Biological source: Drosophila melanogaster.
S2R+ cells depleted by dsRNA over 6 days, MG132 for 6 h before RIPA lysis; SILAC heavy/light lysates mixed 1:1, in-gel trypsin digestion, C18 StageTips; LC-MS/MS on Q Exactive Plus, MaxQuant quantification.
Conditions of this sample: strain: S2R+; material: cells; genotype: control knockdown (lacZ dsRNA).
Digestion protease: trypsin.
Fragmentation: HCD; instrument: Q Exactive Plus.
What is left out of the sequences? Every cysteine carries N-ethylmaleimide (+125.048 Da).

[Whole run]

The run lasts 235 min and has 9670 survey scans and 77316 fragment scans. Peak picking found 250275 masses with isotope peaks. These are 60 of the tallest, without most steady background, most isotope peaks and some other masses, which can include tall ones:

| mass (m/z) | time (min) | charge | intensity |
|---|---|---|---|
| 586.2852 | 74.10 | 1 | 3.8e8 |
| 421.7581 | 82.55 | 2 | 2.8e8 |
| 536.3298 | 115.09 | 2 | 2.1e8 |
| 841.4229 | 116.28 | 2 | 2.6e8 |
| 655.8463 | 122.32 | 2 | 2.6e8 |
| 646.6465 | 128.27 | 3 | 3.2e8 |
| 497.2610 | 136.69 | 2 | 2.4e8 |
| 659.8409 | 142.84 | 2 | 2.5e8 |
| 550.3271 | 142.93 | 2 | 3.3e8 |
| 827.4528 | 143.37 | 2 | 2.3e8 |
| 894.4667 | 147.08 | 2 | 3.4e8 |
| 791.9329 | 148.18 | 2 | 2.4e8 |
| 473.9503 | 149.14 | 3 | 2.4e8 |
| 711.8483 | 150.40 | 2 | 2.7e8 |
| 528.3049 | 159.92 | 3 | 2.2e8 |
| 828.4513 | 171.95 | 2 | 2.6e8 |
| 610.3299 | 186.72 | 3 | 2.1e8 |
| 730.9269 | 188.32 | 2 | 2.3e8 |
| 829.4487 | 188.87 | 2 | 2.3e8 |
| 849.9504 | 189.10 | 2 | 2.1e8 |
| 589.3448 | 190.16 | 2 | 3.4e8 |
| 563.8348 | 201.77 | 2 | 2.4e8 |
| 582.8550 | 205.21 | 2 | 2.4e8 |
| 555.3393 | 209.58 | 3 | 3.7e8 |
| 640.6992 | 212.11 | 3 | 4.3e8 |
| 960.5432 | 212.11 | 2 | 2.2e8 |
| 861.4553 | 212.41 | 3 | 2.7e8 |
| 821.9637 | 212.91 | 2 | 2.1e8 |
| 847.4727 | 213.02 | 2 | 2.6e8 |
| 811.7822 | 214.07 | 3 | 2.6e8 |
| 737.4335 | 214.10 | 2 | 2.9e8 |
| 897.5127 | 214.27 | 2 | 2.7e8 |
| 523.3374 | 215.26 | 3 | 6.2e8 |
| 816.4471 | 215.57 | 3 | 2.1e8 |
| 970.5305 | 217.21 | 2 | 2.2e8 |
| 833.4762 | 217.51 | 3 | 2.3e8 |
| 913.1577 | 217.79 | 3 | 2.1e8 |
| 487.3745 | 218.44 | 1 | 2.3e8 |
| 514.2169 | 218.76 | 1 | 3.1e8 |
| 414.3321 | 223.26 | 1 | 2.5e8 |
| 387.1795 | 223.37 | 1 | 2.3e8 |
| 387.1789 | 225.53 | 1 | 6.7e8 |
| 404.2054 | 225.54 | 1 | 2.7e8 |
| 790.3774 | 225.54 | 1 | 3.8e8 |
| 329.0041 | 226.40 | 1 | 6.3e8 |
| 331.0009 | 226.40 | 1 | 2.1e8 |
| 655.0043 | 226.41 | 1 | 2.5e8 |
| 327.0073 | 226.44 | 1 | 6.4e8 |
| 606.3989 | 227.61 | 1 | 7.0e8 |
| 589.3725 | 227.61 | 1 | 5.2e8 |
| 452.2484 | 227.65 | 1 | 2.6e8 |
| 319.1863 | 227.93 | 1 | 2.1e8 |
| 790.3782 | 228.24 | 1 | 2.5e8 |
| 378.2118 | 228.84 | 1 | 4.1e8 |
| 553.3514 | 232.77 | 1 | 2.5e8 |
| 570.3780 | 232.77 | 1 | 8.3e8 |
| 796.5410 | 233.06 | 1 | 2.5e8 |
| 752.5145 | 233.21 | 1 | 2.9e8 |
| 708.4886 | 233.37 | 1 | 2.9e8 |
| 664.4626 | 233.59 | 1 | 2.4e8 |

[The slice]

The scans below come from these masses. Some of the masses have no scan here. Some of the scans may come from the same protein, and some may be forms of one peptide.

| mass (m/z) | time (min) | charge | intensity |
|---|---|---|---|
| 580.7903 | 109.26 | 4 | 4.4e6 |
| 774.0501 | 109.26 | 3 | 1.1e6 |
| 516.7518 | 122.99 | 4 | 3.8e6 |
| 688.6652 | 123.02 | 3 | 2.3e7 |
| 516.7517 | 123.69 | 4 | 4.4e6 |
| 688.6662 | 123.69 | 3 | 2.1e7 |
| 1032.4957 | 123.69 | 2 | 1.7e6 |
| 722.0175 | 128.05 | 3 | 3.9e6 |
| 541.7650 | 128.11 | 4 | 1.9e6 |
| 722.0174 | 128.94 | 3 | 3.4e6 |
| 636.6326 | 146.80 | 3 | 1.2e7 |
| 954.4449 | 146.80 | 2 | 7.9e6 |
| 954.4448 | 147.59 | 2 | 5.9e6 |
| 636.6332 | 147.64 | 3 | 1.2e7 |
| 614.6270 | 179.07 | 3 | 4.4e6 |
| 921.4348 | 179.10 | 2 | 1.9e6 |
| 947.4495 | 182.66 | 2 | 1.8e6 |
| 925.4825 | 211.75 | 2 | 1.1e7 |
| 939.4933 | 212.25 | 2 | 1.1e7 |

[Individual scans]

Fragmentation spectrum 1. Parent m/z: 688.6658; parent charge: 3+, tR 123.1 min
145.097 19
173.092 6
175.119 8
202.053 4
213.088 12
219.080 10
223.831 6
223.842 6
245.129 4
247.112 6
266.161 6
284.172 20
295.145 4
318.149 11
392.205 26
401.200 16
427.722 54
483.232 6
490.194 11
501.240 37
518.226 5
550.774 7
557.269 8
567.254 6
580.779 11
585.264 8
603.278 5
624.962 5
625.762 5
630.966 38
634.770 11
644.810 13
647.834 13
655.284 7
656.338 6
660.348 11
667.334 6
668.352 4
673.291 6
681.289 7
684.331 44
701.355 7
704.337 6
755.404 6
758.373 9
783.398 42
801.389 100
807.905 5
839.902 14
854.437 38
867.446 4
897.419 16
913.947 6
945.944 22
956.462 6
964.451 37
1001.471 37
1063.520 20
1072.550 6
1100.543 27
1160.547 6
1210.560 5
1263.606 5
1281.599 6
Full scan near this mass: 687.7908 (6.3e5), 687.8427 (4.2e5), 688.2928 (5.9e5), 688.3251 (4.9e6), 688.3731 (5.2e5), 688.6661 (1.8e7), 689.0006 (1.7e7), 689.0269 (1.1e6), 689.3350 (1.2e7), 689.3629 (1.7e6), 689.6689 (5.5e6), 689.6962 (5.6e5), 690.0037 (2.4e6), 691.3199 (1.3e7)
Interpretation: RDEPSVVAM[+15.9949]VYPFTGDHK
Certainty: 99%
Protein: ATP-citrate synthase (Acly, Q7KN85)
Fragment matches: 801.389 [y7]; 427.722 [b8 2+]; 684.331 [b6]; 783.398 [b7]; 854.437 [b8]; 1001.471 [b9]; 964.451 [y8]; 501.240 [b9 2+]; 1100.543 [b10]; 392.205 [b7 2+]; 284.172 [y2]; 1063.520 [y9]; 401.200 [y7 2+]; 318.149 [VAM[+15.9949] internal]; 219.080 [AM[+15.9949] internal]; 557.269 [y5]; 585.264 [b5]; 655.284 [PFTGDH internal]; 550.774 [b10 2+]; 667.334 [precursor-CH4SO 3+]; 704.337 [y6]; 266.161 [y2-H2O]; 1072.550 [a10]; 1281.599 [y11]; 567.254 [b5-H2O]; 755.404 [a7]; 247.112 [M[+15.9949]V internal]; 656.338 [a6]; 1263.606 [b11]; 518.226 [PFTGD internal]; 1210.560 [y10]; 245.129 [PF internal]

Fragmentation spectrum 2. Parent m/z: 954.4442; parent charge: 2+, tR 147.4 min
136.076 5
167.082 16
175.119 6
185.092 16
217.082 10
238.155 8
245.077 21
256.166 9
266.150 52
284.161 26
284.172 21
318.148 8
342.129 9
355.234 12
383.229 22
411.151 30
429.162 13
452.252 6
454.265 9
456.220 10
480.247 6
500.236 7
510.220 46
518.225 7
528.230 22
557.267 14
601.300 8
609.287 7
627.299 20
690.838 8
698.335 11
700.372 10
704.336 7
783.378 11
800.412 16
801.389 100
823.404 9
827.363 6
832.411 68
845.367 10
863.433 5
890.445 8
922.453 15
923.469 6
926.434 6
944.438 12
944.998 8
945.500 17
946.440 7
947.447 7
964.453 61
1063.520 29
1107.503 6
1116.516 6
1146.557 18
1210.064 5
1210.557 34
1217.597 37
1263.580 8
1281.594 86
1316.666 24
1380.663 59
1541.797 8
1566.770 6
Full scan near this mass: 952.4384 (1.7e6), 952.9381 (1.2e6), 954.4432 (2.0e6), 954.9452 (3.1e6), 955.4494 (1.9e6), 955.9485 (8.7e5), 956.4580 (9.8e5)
Relative to scan 1, the neutral mass is about 156.10 Da lighter. Recurring here: that scan's y2, y5, y6, y7, y8, y9, y10 and y11. Shifted by that mass: that scan's b5 to 429.162 (b4 here), b6 to 528.230 (b5 here), b7 to 627.299 (b6 here), b8 to 698.335 (b7 here), b9 to 845.367 (b8 here).
Interpretation: DEPSVVAM[+15.9949]VYPFTGDHK
Certainty: 99%
Protein: ATP-citrate synthase (Acly, Q7KN85)
Fragment matches: 801.389 [y7]; 1281.594 [y11]; 832.411 [y15 2+]; 964.453 [y8]; 1380.663 [y12]; 266.150 [PSV-H2O internal]; 510.220 [b5-H2O]; 1217.597 [y11-CH4SO]; 1210.557 [y10]; 411.151 [b4-H2O]; 1063.520 [y9]; 284.161 [PSV internal]; 1316.666 [y12-CH4SO]; 528.230 [b5]; 383.229 [PSVV internal]; 284.172 [y2]; 245.077 [b2]; 627.299 [b6]; 1146.557 [y10-CH4SO]; 167.082 [PS-H2O internal]; 185.092 [PS internal]; 800.412 [y15-CH4SO 2+]; 922.453 [precursor-CH4SO 2+]; 557.267 [y5]; 429.162 [b4]; 944.438 [b9]; 783.378 [y7-H2O]; 698.335 [b7]; 456.220 [y4]; 217.082 [a2]; 845.367 [b8]; 342.129 [b3]; 454.265 [PSVVA internal]; 823.404 [y15-H2O 2+]; 690.838 [y12 2+]; 1263.580 [y11-H2O]; 601.300 [PSVVAM[+15.9949] internal]; 318.148 [VAM[+15.9949] internal]; 518.225 [PFTGD internal]; 947.447 [y8-H2O M+1]; 609.287 [b6-H2O]; 946.440 [y8-H2O]; 500.236 [a5]; 704.336 [y6]; 1566.770 [y14]; 827.363 [b8-H2O]; 926.434 [b9-H2O]; 1107.503 [b10]; 136.076 [imm Y]

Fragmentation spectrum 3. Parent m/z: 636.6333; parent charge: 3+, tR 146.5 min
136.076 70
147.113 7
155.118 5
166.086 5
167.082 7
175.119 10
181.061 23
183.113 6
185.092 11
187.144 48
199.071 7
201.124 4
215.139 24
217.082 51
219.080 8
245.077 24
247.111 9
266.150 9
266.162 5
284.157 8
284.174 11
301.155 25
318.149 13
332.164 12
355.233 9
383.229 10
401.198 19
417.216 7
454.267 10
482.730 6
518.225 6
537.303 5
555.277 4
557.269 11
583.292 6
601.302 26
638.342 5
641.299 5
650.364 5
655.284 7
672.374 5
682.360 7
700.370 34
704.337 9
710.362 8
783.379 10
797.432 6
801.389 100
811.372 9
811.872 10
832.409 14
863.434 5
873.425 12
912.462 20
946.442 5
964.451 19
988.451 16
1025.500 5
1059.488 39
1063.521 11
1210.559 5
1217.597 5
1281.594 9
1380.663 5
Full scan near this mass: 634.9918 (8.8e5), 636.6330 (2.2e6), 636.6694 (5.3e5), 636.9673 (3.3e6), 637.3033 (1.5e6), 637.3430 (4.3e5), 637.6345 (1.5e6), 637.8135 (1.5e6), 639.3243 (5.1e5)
Same neutral mass as scan 2, in a different charge state. Shared peaks include scan 2's y6, y7, y8, y9, y10, y11, y12 and y15 2+.
Interpretation: DEPSVVAM[+15.9949]VYPFTGDHK
Certainty: 99%
Protein: ATP-citrate synthase (Acly, Q7KN85)
Fragment matches: 801.389 [y7]; 136.076 [imm Y]; 217.082 [a2]; 601.302 [PSVVAM[+15.9949] internal]; 245.077 [b2]; 964.451 [y8]; 401.198 [y7 2+]; 832.409 [y15 2+]; 318.149 [VAM[+15.9949] internal]; 185.092 [PS internal]; 284.174 [y2]; 557.269 [y5]; 1063.521 [y9]; 454.267 [PSVVA internal]; 783.379 [y7-H2O]; 383.229 [PSVV internal]; 704.337 [y6]; 247.111 [M[+15.9949]V internal]; 1281.594 [y11]; 219.080 [AM[+15.9949] internal]; 147.113 [y1]; 655.284 [PFTGDH internal]; 167.082 [PS-H2O internal]; 417.216 [VVAM[+15.9949] internal]; 482.730 [y8 2+]; 518.225 [PFTGD internal]; 946.442 [y8-H2O]; 1217.597 [y11-CH4SO]; 266.162 [y2-H2O]; 1210.559 [y10]; 1380.663 [y12]; 641.299 [y11 2+]; 555.277 [y15 3+]

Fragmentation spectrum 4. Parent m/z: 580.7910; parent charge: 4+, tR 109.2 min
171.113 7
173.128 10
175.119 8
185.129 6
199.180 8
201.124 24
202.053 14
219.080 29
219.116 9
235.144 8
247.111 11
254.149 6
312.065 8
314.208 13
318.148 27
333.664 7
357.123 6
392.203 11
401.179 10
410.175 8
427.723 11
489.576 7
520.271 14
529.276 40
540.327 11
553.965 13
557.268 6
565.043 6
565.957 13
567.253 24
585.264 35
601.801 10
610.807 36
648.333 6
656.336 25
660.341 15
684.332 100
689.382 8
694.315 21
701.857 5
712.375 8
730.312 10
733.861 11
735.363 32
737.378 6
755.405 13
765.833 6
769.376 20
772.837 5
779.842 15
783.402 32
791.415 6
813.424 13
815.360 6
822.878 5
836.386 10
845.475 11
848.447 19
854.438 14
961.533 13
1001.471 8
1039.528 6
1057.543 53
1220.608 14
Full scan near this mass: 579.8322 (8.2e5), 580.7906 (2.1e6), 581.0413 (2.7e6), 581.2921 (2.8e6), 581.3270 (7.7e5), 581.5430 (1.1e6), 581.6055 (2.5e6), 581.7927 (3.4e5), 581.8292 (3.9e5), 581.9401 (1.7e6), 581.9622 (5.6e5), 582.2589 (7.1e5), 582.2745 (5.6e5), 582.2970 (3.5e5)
Against scan 1, the neutral mass is about 256.16 Da heavier. The peaks in common include scan 1's b5, b6, b7, b7 2+, b8, b8 2+ and b9. Moved by the same mass, divided by the ion's charge: that scan's y2 to 540.327 (y4 here), y5 to 813.424 (y7 here), y7 to 1057.543 (y9 here), y7 2+ to 529.276 (y9 2+ here), y8 to 1220.608 (y10 here).
Interpretation: RDEPSVVAM[+15.9949]VYPFTGDHKQK
Certainty: 99%
Protein: ATP-citrate synthase (Acly, Q7KN85)
Fragment matches: 684.332 [b6]; 1057.543 [y9]; 529.276 [y9 2+]; 610.807 [y10 2+]; 585.264 [b5]; 783.402 [b7]; 219.080 [AM[+15.9949] internal]; 318.148 [VAM[+15.9949] internal]; 656.336 [a6]; 567.253 [b5-H2O]; 769.376 [y13 2+]; 660.341 [y11 2+]; 854.438 [b8]; 1220.608 [y10]; 520.271 [y9-H2O 2+]; 755.405 [a7]; 813.424 [y7]; 392.203 [b7 2+]; 247.111 [M[+15.9949]V internal]; 427.723 [b8 2+]; 733.861 [y12 2+]; 540.327 [y4]; 601.801 [y10-H2O 2+]; 401.179 [b3]; 219.116 [M[+15.9949]V-CO internal]; 712.375 [y6]; 410.175 [M[+15.9949]VY internal]; 1001.471 [b9]; 171.113 [VA internal]; 489.576 [y12 3+]; 333.664 [b6-H2O 2+]; 557.268 [a5]; 737.378 [y13-CH4SO 2+]; 1039.528 [y9-H2O]; 701.857 [y12-CH4SO 2+]

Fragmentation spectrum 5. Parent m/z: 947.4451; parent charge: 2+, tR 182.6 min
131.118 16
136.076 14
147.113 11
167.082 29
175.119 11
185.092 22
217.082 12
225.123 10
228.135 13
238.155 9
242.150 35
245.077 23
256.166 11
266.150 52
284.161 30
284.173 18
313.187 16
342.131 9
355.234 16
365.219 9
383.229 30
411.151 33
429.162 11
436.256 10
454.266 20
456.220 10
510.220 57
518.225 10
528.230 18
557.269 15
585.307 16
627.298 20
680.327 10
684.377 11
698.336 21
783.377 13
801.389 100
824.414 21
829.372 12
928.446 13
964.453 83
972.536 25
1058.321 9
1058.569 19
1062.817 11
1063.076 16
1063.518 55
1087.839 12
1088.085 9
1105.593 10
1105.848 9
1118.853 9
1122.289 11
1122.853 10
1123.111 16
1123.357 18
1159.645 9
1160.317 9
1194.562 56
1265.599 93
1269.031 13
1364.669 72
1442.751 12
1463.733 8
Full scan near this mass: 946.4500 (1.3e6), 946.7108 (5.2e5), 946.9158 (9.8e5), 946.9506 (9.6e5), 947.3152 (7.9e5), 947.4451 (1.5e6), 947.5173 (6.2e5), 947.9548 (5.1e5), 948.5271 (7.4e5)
Interpretation: DEPSVVAMVYPFTGDHK isolated at M+2
Certainty: 90%
Protein: ATP-citrate synthase (Acly, Q7KN85)
Fragment matches: 801.389 [y7]; 1265.599 [y11]; 964.453 [y8]; 1364.669 [y12]; 510.220 [b5-H2O]; 1194.562 [y10]; 1063.518 [y9]; 266.150 [PSV-H2O internal]; 411.151 [b4-H2O]; 284.161 [PSV internal]; 383.229 [PSVV internal]; 167.082 [PS-H2O internal]; 245.077 [b2]; 185.092 [PS internal]; 698.336 [b7]; 824.414 [y15 2+]; 454.266 [PSVVA internal]; 627.298 [b6]; 528.230 [b5]; 284.173 [y2]; 585.307 [PSVVAM internal]; 557.269 [y5]; 136.076 [imm Y]; 928.446 [b9]; 783.377 [y7-H2O]; 829.372 [b8]; 217.082 [a2]; 147.113 [y1]; 429.162 [b4]; 456.220 [y4]; 518.225 [PFTGD internal]; 680.327 [b7-H2O]; 342.131 [b3]; 1463.733 [y13]

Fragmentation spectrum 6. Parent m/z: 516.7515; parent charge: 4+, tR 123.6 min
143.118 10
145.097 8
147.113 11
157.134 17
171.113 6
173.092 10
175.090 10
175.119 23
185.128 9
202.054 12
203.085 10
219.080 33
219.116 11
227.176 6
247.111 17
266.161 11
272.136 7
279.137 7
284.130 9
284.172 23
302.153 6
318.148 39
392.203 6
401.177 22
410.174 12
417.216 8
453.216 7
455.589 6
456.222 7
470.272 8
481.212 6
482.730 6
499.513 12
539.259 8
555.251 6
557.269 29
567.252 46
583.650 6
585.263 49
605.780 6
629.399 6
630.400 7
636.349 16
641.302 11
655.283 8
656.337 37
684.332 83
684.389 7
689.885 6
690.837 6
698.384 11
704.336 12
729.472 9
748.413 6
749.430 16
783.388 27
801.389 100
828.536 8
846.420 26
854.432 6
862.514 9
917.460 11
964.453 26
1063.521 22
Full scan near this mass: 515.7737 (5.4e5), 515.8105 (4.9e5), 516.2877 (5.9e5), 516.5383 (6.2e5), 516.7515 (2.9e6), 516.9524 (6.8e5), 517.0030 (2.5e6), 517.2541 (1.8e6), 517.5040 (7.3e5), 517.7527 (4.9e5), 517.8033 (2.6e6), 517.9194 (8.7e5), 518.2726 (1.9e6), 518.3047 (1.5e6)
Same neutral mass as scan 1, at another charge and at about the same time. The peaks in common include that scan's b7 2+, b8, y2, y5, y6, y7, y8 and y9.
Interpretation: RDEPSVVAM[+15.9949]VYPFTGDHK
Certainty: 99%
Protein: ATP-citrate synthase (Acly, Q7KN85)
Fragment matches: 801.389 [y7]; 684.332 [b6]; 585.263 [b5]; 567.252 [b5-H2O]; 318.148 [VAM[+15.9949] internal]; 656.337 [a6]; 219.080 [AM[+15.9949] internal]; 557.269 [y5]; 964.453 [y8]; 284.172 [y2]; 1063.521 [y9]; 401.177 [b3]; 247.111 [M[+15.9949]V internal]; 410.174 [M[+15.9949]VY internal]; 704.336 [y6]; 641.302 [y11 2+]; 266.161 [y2-H2O]; 219.116 [M[+15.9949]V-CO internal]; 147.113 [y1]; 143.118 [VA-CO internal]; 284.130 [b5-H2O 2+]; 539.259 [y5-H2O]; 655.283 [PFTGDH internal]; 417.216 [VVAM[+15.9949] internal]; 272.136 [b2]; 456.222 [y4]; 279.137 [y5 2+]; 605.780 [y10 2+]; 392.203 [b7 2+]; 482.730 [y8 2+]; 171.113 [VA internal]; 481.212 [AM[+15.9949]VY internal]; 690.837 [y12 2+]; 854.432 [b8]

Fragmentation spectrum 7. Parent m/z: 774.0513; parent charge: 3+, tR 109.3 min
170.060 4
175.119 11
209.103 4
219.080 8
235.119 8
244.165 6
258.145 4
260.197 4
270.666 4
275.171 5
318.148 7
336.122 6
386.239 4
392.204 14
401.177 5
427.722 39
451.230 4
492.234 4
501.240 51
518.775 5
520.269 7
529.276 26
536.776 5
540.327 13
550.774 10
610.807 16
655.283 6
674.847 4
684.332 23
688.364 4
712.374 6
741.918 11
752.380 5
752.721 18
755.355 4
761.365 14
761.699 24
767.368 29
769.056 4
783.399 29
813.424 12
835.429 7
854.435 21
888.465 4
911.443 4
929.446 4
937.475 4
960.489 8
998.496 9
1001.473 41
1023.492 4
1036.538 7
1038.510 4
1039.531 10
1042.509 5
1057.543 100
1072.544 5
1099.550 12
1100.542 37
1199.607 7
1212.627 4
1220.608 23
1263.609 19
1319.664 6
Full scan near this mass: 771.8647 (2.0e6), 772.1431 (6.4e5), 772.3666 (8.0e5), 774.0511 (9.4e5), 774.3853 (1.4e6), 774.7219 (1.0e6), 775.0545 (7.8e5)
The same neutral mass as scan 4, in a different charge state and at about the same time. The peaks in common include that scan's b9, y4, y6, y7, y9, y9 2+, y10 and y10 2+.
Interpretation: RDEPSVVAM[+15.9949]VYPFTGDHKQK
Certainty: 99%
Protein: ATP-citrate synthase (Acly, Q7KN85)
Fragment matches: 1057.543 [y9]; 501.240 [b9 2+]; 1001.473 [b9]; 427.722 [b8 2+]; 1100.542 [b10]; 783.399 [b7]; 529.276 [y9 2+]; 1220.608 [y10]; 684.332 [b6]; 854.435 [b8]; 1263.609 [b11]; 752.721 [precursor-CH4SO 3+]; 610.807 [y10 2+]; 392.204 [b7 2+]; 540.327 [y4]; 813.424 [y7]; 550.774 [b10 2+]; 1039.531 [y9-H2O]; 219.080 [AM[+15.9949] internal]; 960.489 [y8]; 520.269 [y9-H2O 2+]; 1036.538 [b10-CH4SO]; 1199.607 [b11-CH4SO]; 318.148 [VAM[+15.9949] internal]; 655.283 [PFTGDH internal]; 1319.664 [y11]; 712.374 [y6]; 401.177 [b3]; 1072.544 [a10]; 275.171 [y2]; 937.475 [b9-CH4SO]; 270.666 [y4 2+]; 1023.492 [b18 2+]; 492.234 [b9-H2O 2+]; 258.145 [y2-NH3]; 386.239 [y3-NH3]
Probably mixed in: STM[+15.9949]ITYFTSNPAAK, 2+, precursor 774.37. Ions: 336.122 [b3]; 688.364 [y7]; 835.429 [y8]; 998.496 [y9]; 1099.550 [y10]; 1212.627 [y11]

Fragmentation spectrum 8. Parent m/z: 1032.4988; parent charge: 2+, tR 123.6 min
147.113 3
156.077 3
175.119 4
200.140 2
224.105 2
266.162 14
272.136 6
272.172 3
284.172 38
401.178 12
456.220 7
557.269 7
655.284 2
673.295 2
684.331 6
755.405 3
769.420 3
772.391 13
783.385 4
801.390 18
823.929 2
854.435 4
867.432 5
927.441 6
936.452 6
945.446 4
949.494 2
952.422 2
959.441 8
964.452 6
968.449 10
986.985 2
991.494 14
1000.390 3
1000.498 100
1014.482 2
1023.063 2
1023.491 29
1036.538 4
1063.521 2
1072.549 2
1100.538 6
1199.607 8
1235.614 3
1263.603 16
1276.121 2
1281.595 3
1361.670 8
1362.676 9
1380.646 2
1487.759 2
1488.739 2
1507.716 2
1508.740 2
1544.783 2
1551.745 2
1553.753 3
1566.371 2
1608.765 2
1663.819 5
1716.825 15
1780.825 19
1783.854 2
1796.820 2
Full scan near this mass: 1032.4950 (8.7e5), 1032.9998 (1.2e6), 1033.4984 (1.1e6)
Same neutral mass as scan 6, at another charge and at about the same time. Shared peaks include that scan's b8, y1, y2, y4, y5, y7, y8 and y9.
Interpretation: RDEPSVVAM[+15.9949]VYPFTGDHK
Certainty: 99%
Protein: ATP-citrate synthase (Acly, Q7KN85)
Fragment matches: 1000.498 [precursor-CH4SO 2+]; 284.172 [y2]; 1023.491 [precursor-H2O 2+]; 1780.825 [b16]; 801.390 [y7]; 1263.603 [b11]; 1716.825 [b16-CH4SO]; 266.162 [y2-H2O]; 401.178 [b3]; 959.441 [b17 2+]; 1199.607 [b11-CH4SO]; 557.269 [y5]; 456.220 [y4]; 272.136 [b2]; 964.452 [y8]; 684.331 [b6]; 1100.538 [b10]; 1663.819 [y15]; 1036.538 [b10-CH4SO]; 945.446 [y17-H2O 2+]; 854.435 [b8]; 147.113 [y1]; 1281.595 [y11]; 1235.614 [a11]; 1507.716 [b13]; 1072.549 [a10]; 1063.521 [y9]; 1608.765 [b14]; 1544.783 [b14-CH4SO]; 655.284 [PFTGDH internal]

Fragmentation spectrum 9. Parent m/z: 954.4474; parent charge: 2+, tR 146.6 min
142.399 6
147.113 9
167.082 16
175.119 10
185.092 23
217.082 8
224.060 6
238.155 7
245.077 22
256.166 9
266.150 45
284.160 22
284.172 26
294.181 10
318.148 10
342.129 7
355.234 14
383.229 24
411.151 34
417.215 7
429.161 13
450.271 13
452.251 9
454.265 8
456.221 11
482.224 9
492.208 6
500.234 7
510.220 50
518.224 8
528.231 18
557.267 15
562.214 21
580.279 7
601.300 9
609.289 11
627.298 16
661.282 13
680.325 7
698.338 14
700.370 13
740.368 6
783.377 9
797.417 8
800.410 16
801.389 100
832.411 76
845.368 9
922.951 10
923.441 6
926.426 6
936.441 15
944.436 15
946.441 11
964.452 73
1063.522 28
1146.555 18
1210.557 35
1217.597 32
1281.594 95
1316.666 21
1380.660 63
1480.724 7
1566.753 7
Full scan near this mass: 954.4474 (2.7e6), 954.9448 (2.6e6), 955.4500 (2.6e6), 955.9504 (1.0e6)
The same neutral mass as scan 3, in a different charge state and at about the same time. Shared peaks include that scan's y5, y7, y8, y9, y10, y11, y12 and y15 2+.
Interpretation: DEPSVVAM[+15.9949]VYPFTGDHK
Certainty: 99%
Protein: ATP-citrate synthase (Acly, Q7KN85)
Fragment matches: 801.389 [y7]; 1281.594 [y11]; 832.411 [y15 2+]; 964.452 [y8]; 1380.660 [y12]; 510.220 [b5-H2O]; 266.150 [PSV-H2O internal]; 1210.557 [y10]; 411.151 [b4-H2O]; 1217.597 [y11-CH4SO]; 1063.522 [y9]; 284.172 [y2]; 383.229 [PSVV internal]; 185.092 [PS internal]; 245.077 [b2]; 284.160 [PSV internal]; 1316.666 [y12-CH4SO]; 528.231 [b5]; 1146.555 [y10-CH4SO]; 800.410 [y15-CH4SO 2+]; 627.298 [b6]; 167.082 [PS-H2O internal]; 557.267 [y5]; 944.436 [b9]; 698.338 [b7]; 429.161 [b4]; 456.221 [y4]; 946.441 [y8-H2O]; 609.289 [b6-H2O]; 318.148 [VAM[+15.9949] internal]; 601.300 [PSVVAM[+15.9949] internal]; 147.113 [y1]; 783.377 [y7-H2O]; 845.368 [b8]; 217.082 [a2]; 454.265 [PSVVA internal]; 518.224 [PFTGD internal]; 680.325 [b7-H2O]; 1566.753 [y14]; 417.215 [VVAM[+15.9949] internal]; 342.129 [b3]; 500.234 [a5]; 740.368 [y13 2+]; 926.426 [b9-H2O]

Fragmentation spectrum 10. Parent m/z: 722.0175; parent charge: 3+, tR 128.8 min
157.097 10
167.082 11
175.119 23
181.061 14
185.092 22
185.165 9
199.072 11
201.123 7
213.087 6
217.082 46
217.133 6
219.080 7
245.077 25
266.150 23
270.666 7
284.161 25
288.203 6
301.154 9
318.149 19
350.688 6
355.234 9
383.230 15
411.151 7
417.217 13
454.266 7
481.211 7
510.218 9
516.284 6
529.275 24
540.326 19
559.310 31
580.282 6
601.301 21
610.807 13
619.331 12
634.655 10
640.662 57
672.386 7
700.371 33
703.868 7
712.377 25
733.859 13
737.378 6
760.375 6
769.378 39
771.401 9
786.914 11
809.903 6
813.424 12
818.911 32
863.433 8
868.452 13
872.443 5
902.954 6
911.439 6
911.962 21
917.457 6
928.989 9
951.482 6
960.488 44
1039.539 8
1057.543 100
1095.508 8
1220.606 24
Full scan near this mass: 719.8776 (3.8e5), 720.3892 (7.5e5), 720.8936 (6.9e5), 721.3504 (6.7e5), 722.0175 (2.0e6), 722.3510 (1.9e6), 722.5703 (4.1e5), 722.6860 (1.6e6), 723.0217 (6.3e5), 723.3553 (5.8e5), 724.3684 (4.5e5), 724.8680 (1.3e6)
Compared with scan 7, the neutral mass is about 156.10 Da lighter. The peaks in common include scan 7's y4 2+, y6, y7, y8, y9, y9 2+, y10 and y10 2+. Shifted by that mass: that scan's b3 to 245.077 (b2 here).
Interpretation: DEPSVVAM[+15.9949]VYPFTGDHKQK
Certainty: 99%
Protein: ATP-citrate synthase (Acly, Q7KN85)
Fragment matches: 1057.543 [y9]; 640.662 [y17 3+]; 217.082 [a2]; 960.488 [y8]; 769.378 [y13 2+]; 818.911 [y14 2+]; 284.161 [PSV internal]; 712.377 [y6]; 245.077 [b2]; 529.275 [y9 2+]; 1220.606 [y10]; 266.150 [PSV-H2O internal]; 185.092 [PS internal]; 911.962 [y16 2+]; 601.301 [PSVVAM[+15.9949] internal]; 318.149 [VAM[+15.9949] internal]; 540.326 [y4]; 383.230 [PSVV internal]; 417.217 [VVAM[+15.9949] internal]; 733.859 [y12 2+]; 868.452 [y15 2+]; 610.807 [y10 2+]; 813.424 [y7]; 167.082 [PS-H2O internal]; 786.914 [y14-CH4SO 2+]; 157.097 [PS-CO internal]; 510.218 [b5-H2O]; 1039.539 [y9-H2O]; 219.080 [AM[+15.9949] internal]; 481.211 [AM[+15.9949]VY internal]; 270.666 [y4 2+]; 454.266 [PSVVA internal]; 411.151 [b4-H2O]; 760.375 [y13-H2O 2+]; 809.903 [y14-H2O 2+]; 902.954 [y16-H2O 2+]; 737.378 [y13-CH4SO 2+]; 951.482 [y17-H2O 2+]

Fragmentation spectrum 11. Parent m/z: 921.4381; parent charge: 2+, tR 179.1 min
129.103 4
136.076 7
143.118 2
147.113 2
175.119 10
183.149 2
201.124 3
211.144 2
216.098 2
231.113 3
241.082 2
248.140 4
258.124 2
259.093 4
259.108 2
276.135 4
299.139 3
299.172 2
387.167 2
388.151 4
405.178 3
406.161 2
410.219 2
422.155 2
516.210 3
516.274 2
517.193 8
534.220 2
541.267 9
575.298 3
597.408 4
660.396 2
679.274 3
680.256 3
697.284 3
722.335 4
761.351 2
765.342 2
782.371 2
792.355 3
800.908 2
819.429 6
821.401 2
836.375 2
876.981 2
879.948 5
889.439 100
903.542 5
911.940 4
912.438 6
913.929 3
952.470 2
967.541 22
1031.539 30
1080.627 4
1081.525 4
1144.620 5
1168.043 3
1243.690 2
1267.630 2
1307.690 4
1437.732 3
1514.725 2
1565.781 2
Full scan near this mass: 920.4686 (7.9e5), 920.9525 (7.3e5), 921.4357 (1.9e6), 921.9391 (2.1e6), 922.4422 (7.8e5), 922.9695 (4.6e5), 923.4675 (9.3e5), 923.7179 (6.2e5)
Interpretation: AVQSM[+15.9949]LDFDFICRR
Certainty: 90%
Protein: ATP-citrate synthase (Acly, Q7KN85)
Fragment matches: 889.439 [precursor-CH4SO 2+]; 175.119 [y1]; 541.267 [y7 2+]; 819.429 [y5]; 912.438 [precursor-H2O 2+]; 1081.525 [y7]; 516.210 [b5-NH3]; 299.172 [b3]; 761.351 [b7]; 143.118 [a2]

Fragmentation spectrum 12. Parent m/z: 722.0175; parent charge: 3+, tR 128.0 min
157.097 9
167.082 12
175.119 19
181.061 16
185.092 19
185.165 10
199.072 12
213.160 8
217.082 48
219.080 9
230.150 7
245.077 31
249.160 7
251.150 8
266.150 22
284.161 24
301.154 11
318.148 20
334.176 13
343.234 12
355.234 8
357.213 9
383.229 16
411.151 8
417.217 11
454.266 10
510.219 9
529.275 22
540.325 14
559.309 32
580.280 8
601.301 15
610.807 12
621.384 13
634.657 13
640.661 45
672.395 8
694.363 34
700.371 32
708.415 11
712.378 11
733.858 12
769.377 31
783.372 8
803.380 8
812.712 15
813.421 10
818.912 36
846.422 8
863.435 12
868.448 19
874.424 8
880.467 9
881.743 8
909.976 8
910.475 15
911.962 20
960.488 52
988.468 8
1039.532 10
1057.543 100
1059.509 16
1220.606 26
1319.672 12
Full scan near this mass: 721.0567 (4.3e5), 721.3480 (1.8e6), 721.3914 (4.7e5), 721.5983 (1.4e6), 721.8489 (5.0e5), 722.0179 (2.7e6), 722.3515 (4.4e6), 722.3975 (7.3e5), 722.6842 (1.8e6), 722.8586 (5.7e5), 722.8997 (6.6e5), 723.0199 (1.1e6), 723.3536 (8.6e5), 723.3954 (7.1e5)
Same precursor as scan 10. Recurring here: that scan's y10, y10 2+, y12 2+, y13 2+, y14 2+, y15 2+, y16 2+ and y17 3+.
Interpretation: DEPSVVAM[+15.9949]VYPFTGDHKQK
Certainty: 99%
Protein: ATP-citrate synthase (Acly, Q7KN85)
Fragment matches: 1057.543 [y9]; 960.488 [y8]; 217.082 [a2]; 640.661 [y17 3+]; 818.912 [y14 2+]; 694.363 [y6-H2O]; 245.077 [b2]; 769.377 [y13 2+]; 1220.606 [y10]; 284.161 [PSV internal]; 266.150 [PSV-H2O internal]; 529.275 [y9 2+]; 318.148 [VAM[+15.9949] internal]; 911.962 [y16 2+]; 868.448 [y15 2+]; 185.092 [PS internal]; 383.229 [PSVV internal]; 601.301 [PSVVAM[+15.9949] internal]; 540.325 [y4]; 733.858 [y12 2+]; 1319.672 [y11]; 167.082 [PS-H2O internal]; 610.807 [y10 2+]; 417.217 [VVAM[+15.9949] internal]; 712.378 [y6]; 1039.532 [y9-H2O]; 813.421 [y7]; 454.266 [PSVVA internal]; 510.219 [b5-H2O]; 357.213 [SVVA internal]; 157.097 [PS-CO internal]; 219.080 [AM[+15.9949] internal]; 411.151 [b4-H2O]

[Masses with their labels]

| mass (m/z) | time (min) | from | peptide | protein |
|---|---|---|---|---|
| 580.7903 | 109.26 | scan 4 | RDEPSVVAM[+15.9949]VYPFTGDHKQK | Acly |
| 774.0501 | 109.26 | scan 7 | RDEPSVVAM[+15.9949]VYPFTGDHKQK | Acly |
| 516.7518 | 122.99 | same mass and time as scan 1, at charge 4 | RDEPSVVAM[+15.9949]VYPFTGDHK | Acly |
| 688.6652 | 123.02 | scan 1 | RDEPSVVAM[+15.9949]VYPFTGDHK | Acly |
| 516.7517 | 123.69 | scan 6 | RDEPSVVAM[+15.9949]VYPFTGDHK | Acly |
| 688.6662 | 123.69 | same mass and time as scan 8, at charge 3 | RDEPSVVAM[+15.9949]VYPFTGDHK | Acly |
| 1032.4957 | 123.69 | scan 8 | RDEPSVVAM[+15.9949]VYPFTGDHK | Acly |
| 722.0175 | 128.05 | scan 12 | DEPSVVAM[+15.9949]VYPFTGDHKQK | Acly |
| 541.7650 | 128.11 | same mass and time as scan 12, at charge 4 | DEPSVVAM[+15.9949]VYPFTGDHKQK | Acly |
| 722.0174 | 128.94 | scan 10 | DEPSVVAM[+15.9949]VYPFTGDHKQK | Acly |
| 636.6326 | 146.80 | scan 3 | DEPSVVAM[+15.9949]VYPFTGDHK | Acly |
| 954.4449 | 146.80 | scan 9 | DEPSVVAM[+15.9949]VYPFTGDHK | Acly |
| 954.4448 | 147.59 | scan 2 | DEPSVVAM[+15.9949]VYPFTGDHK | Acly |
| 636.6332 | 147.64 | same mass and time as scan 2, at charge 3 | DEPSVVAM[+15.9949]VYPFTGDHK | Acly |
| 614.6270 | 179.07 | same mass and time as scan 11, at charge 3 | AVQSM[+15.9949]LDFDFICRR | Acly |
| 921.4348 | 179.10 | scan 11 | AVQSM[+15.9949]LDFDFICRR | Acly |
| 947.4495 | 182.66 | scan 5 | DEPSVVAMVYPFTGDHK isolated at M+2 | Acly |
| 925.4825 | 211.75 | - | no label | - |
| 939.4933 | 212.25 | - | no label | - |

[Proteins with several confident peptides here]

- Scans 1, 2, 3, 4, 5, 6, 7, 8, 9, 10, 11 and 12: 5 peptides of ATP-citrate synthase (Acly, Q7KN85). These scans cover residues 520-552 of its 1112 residues.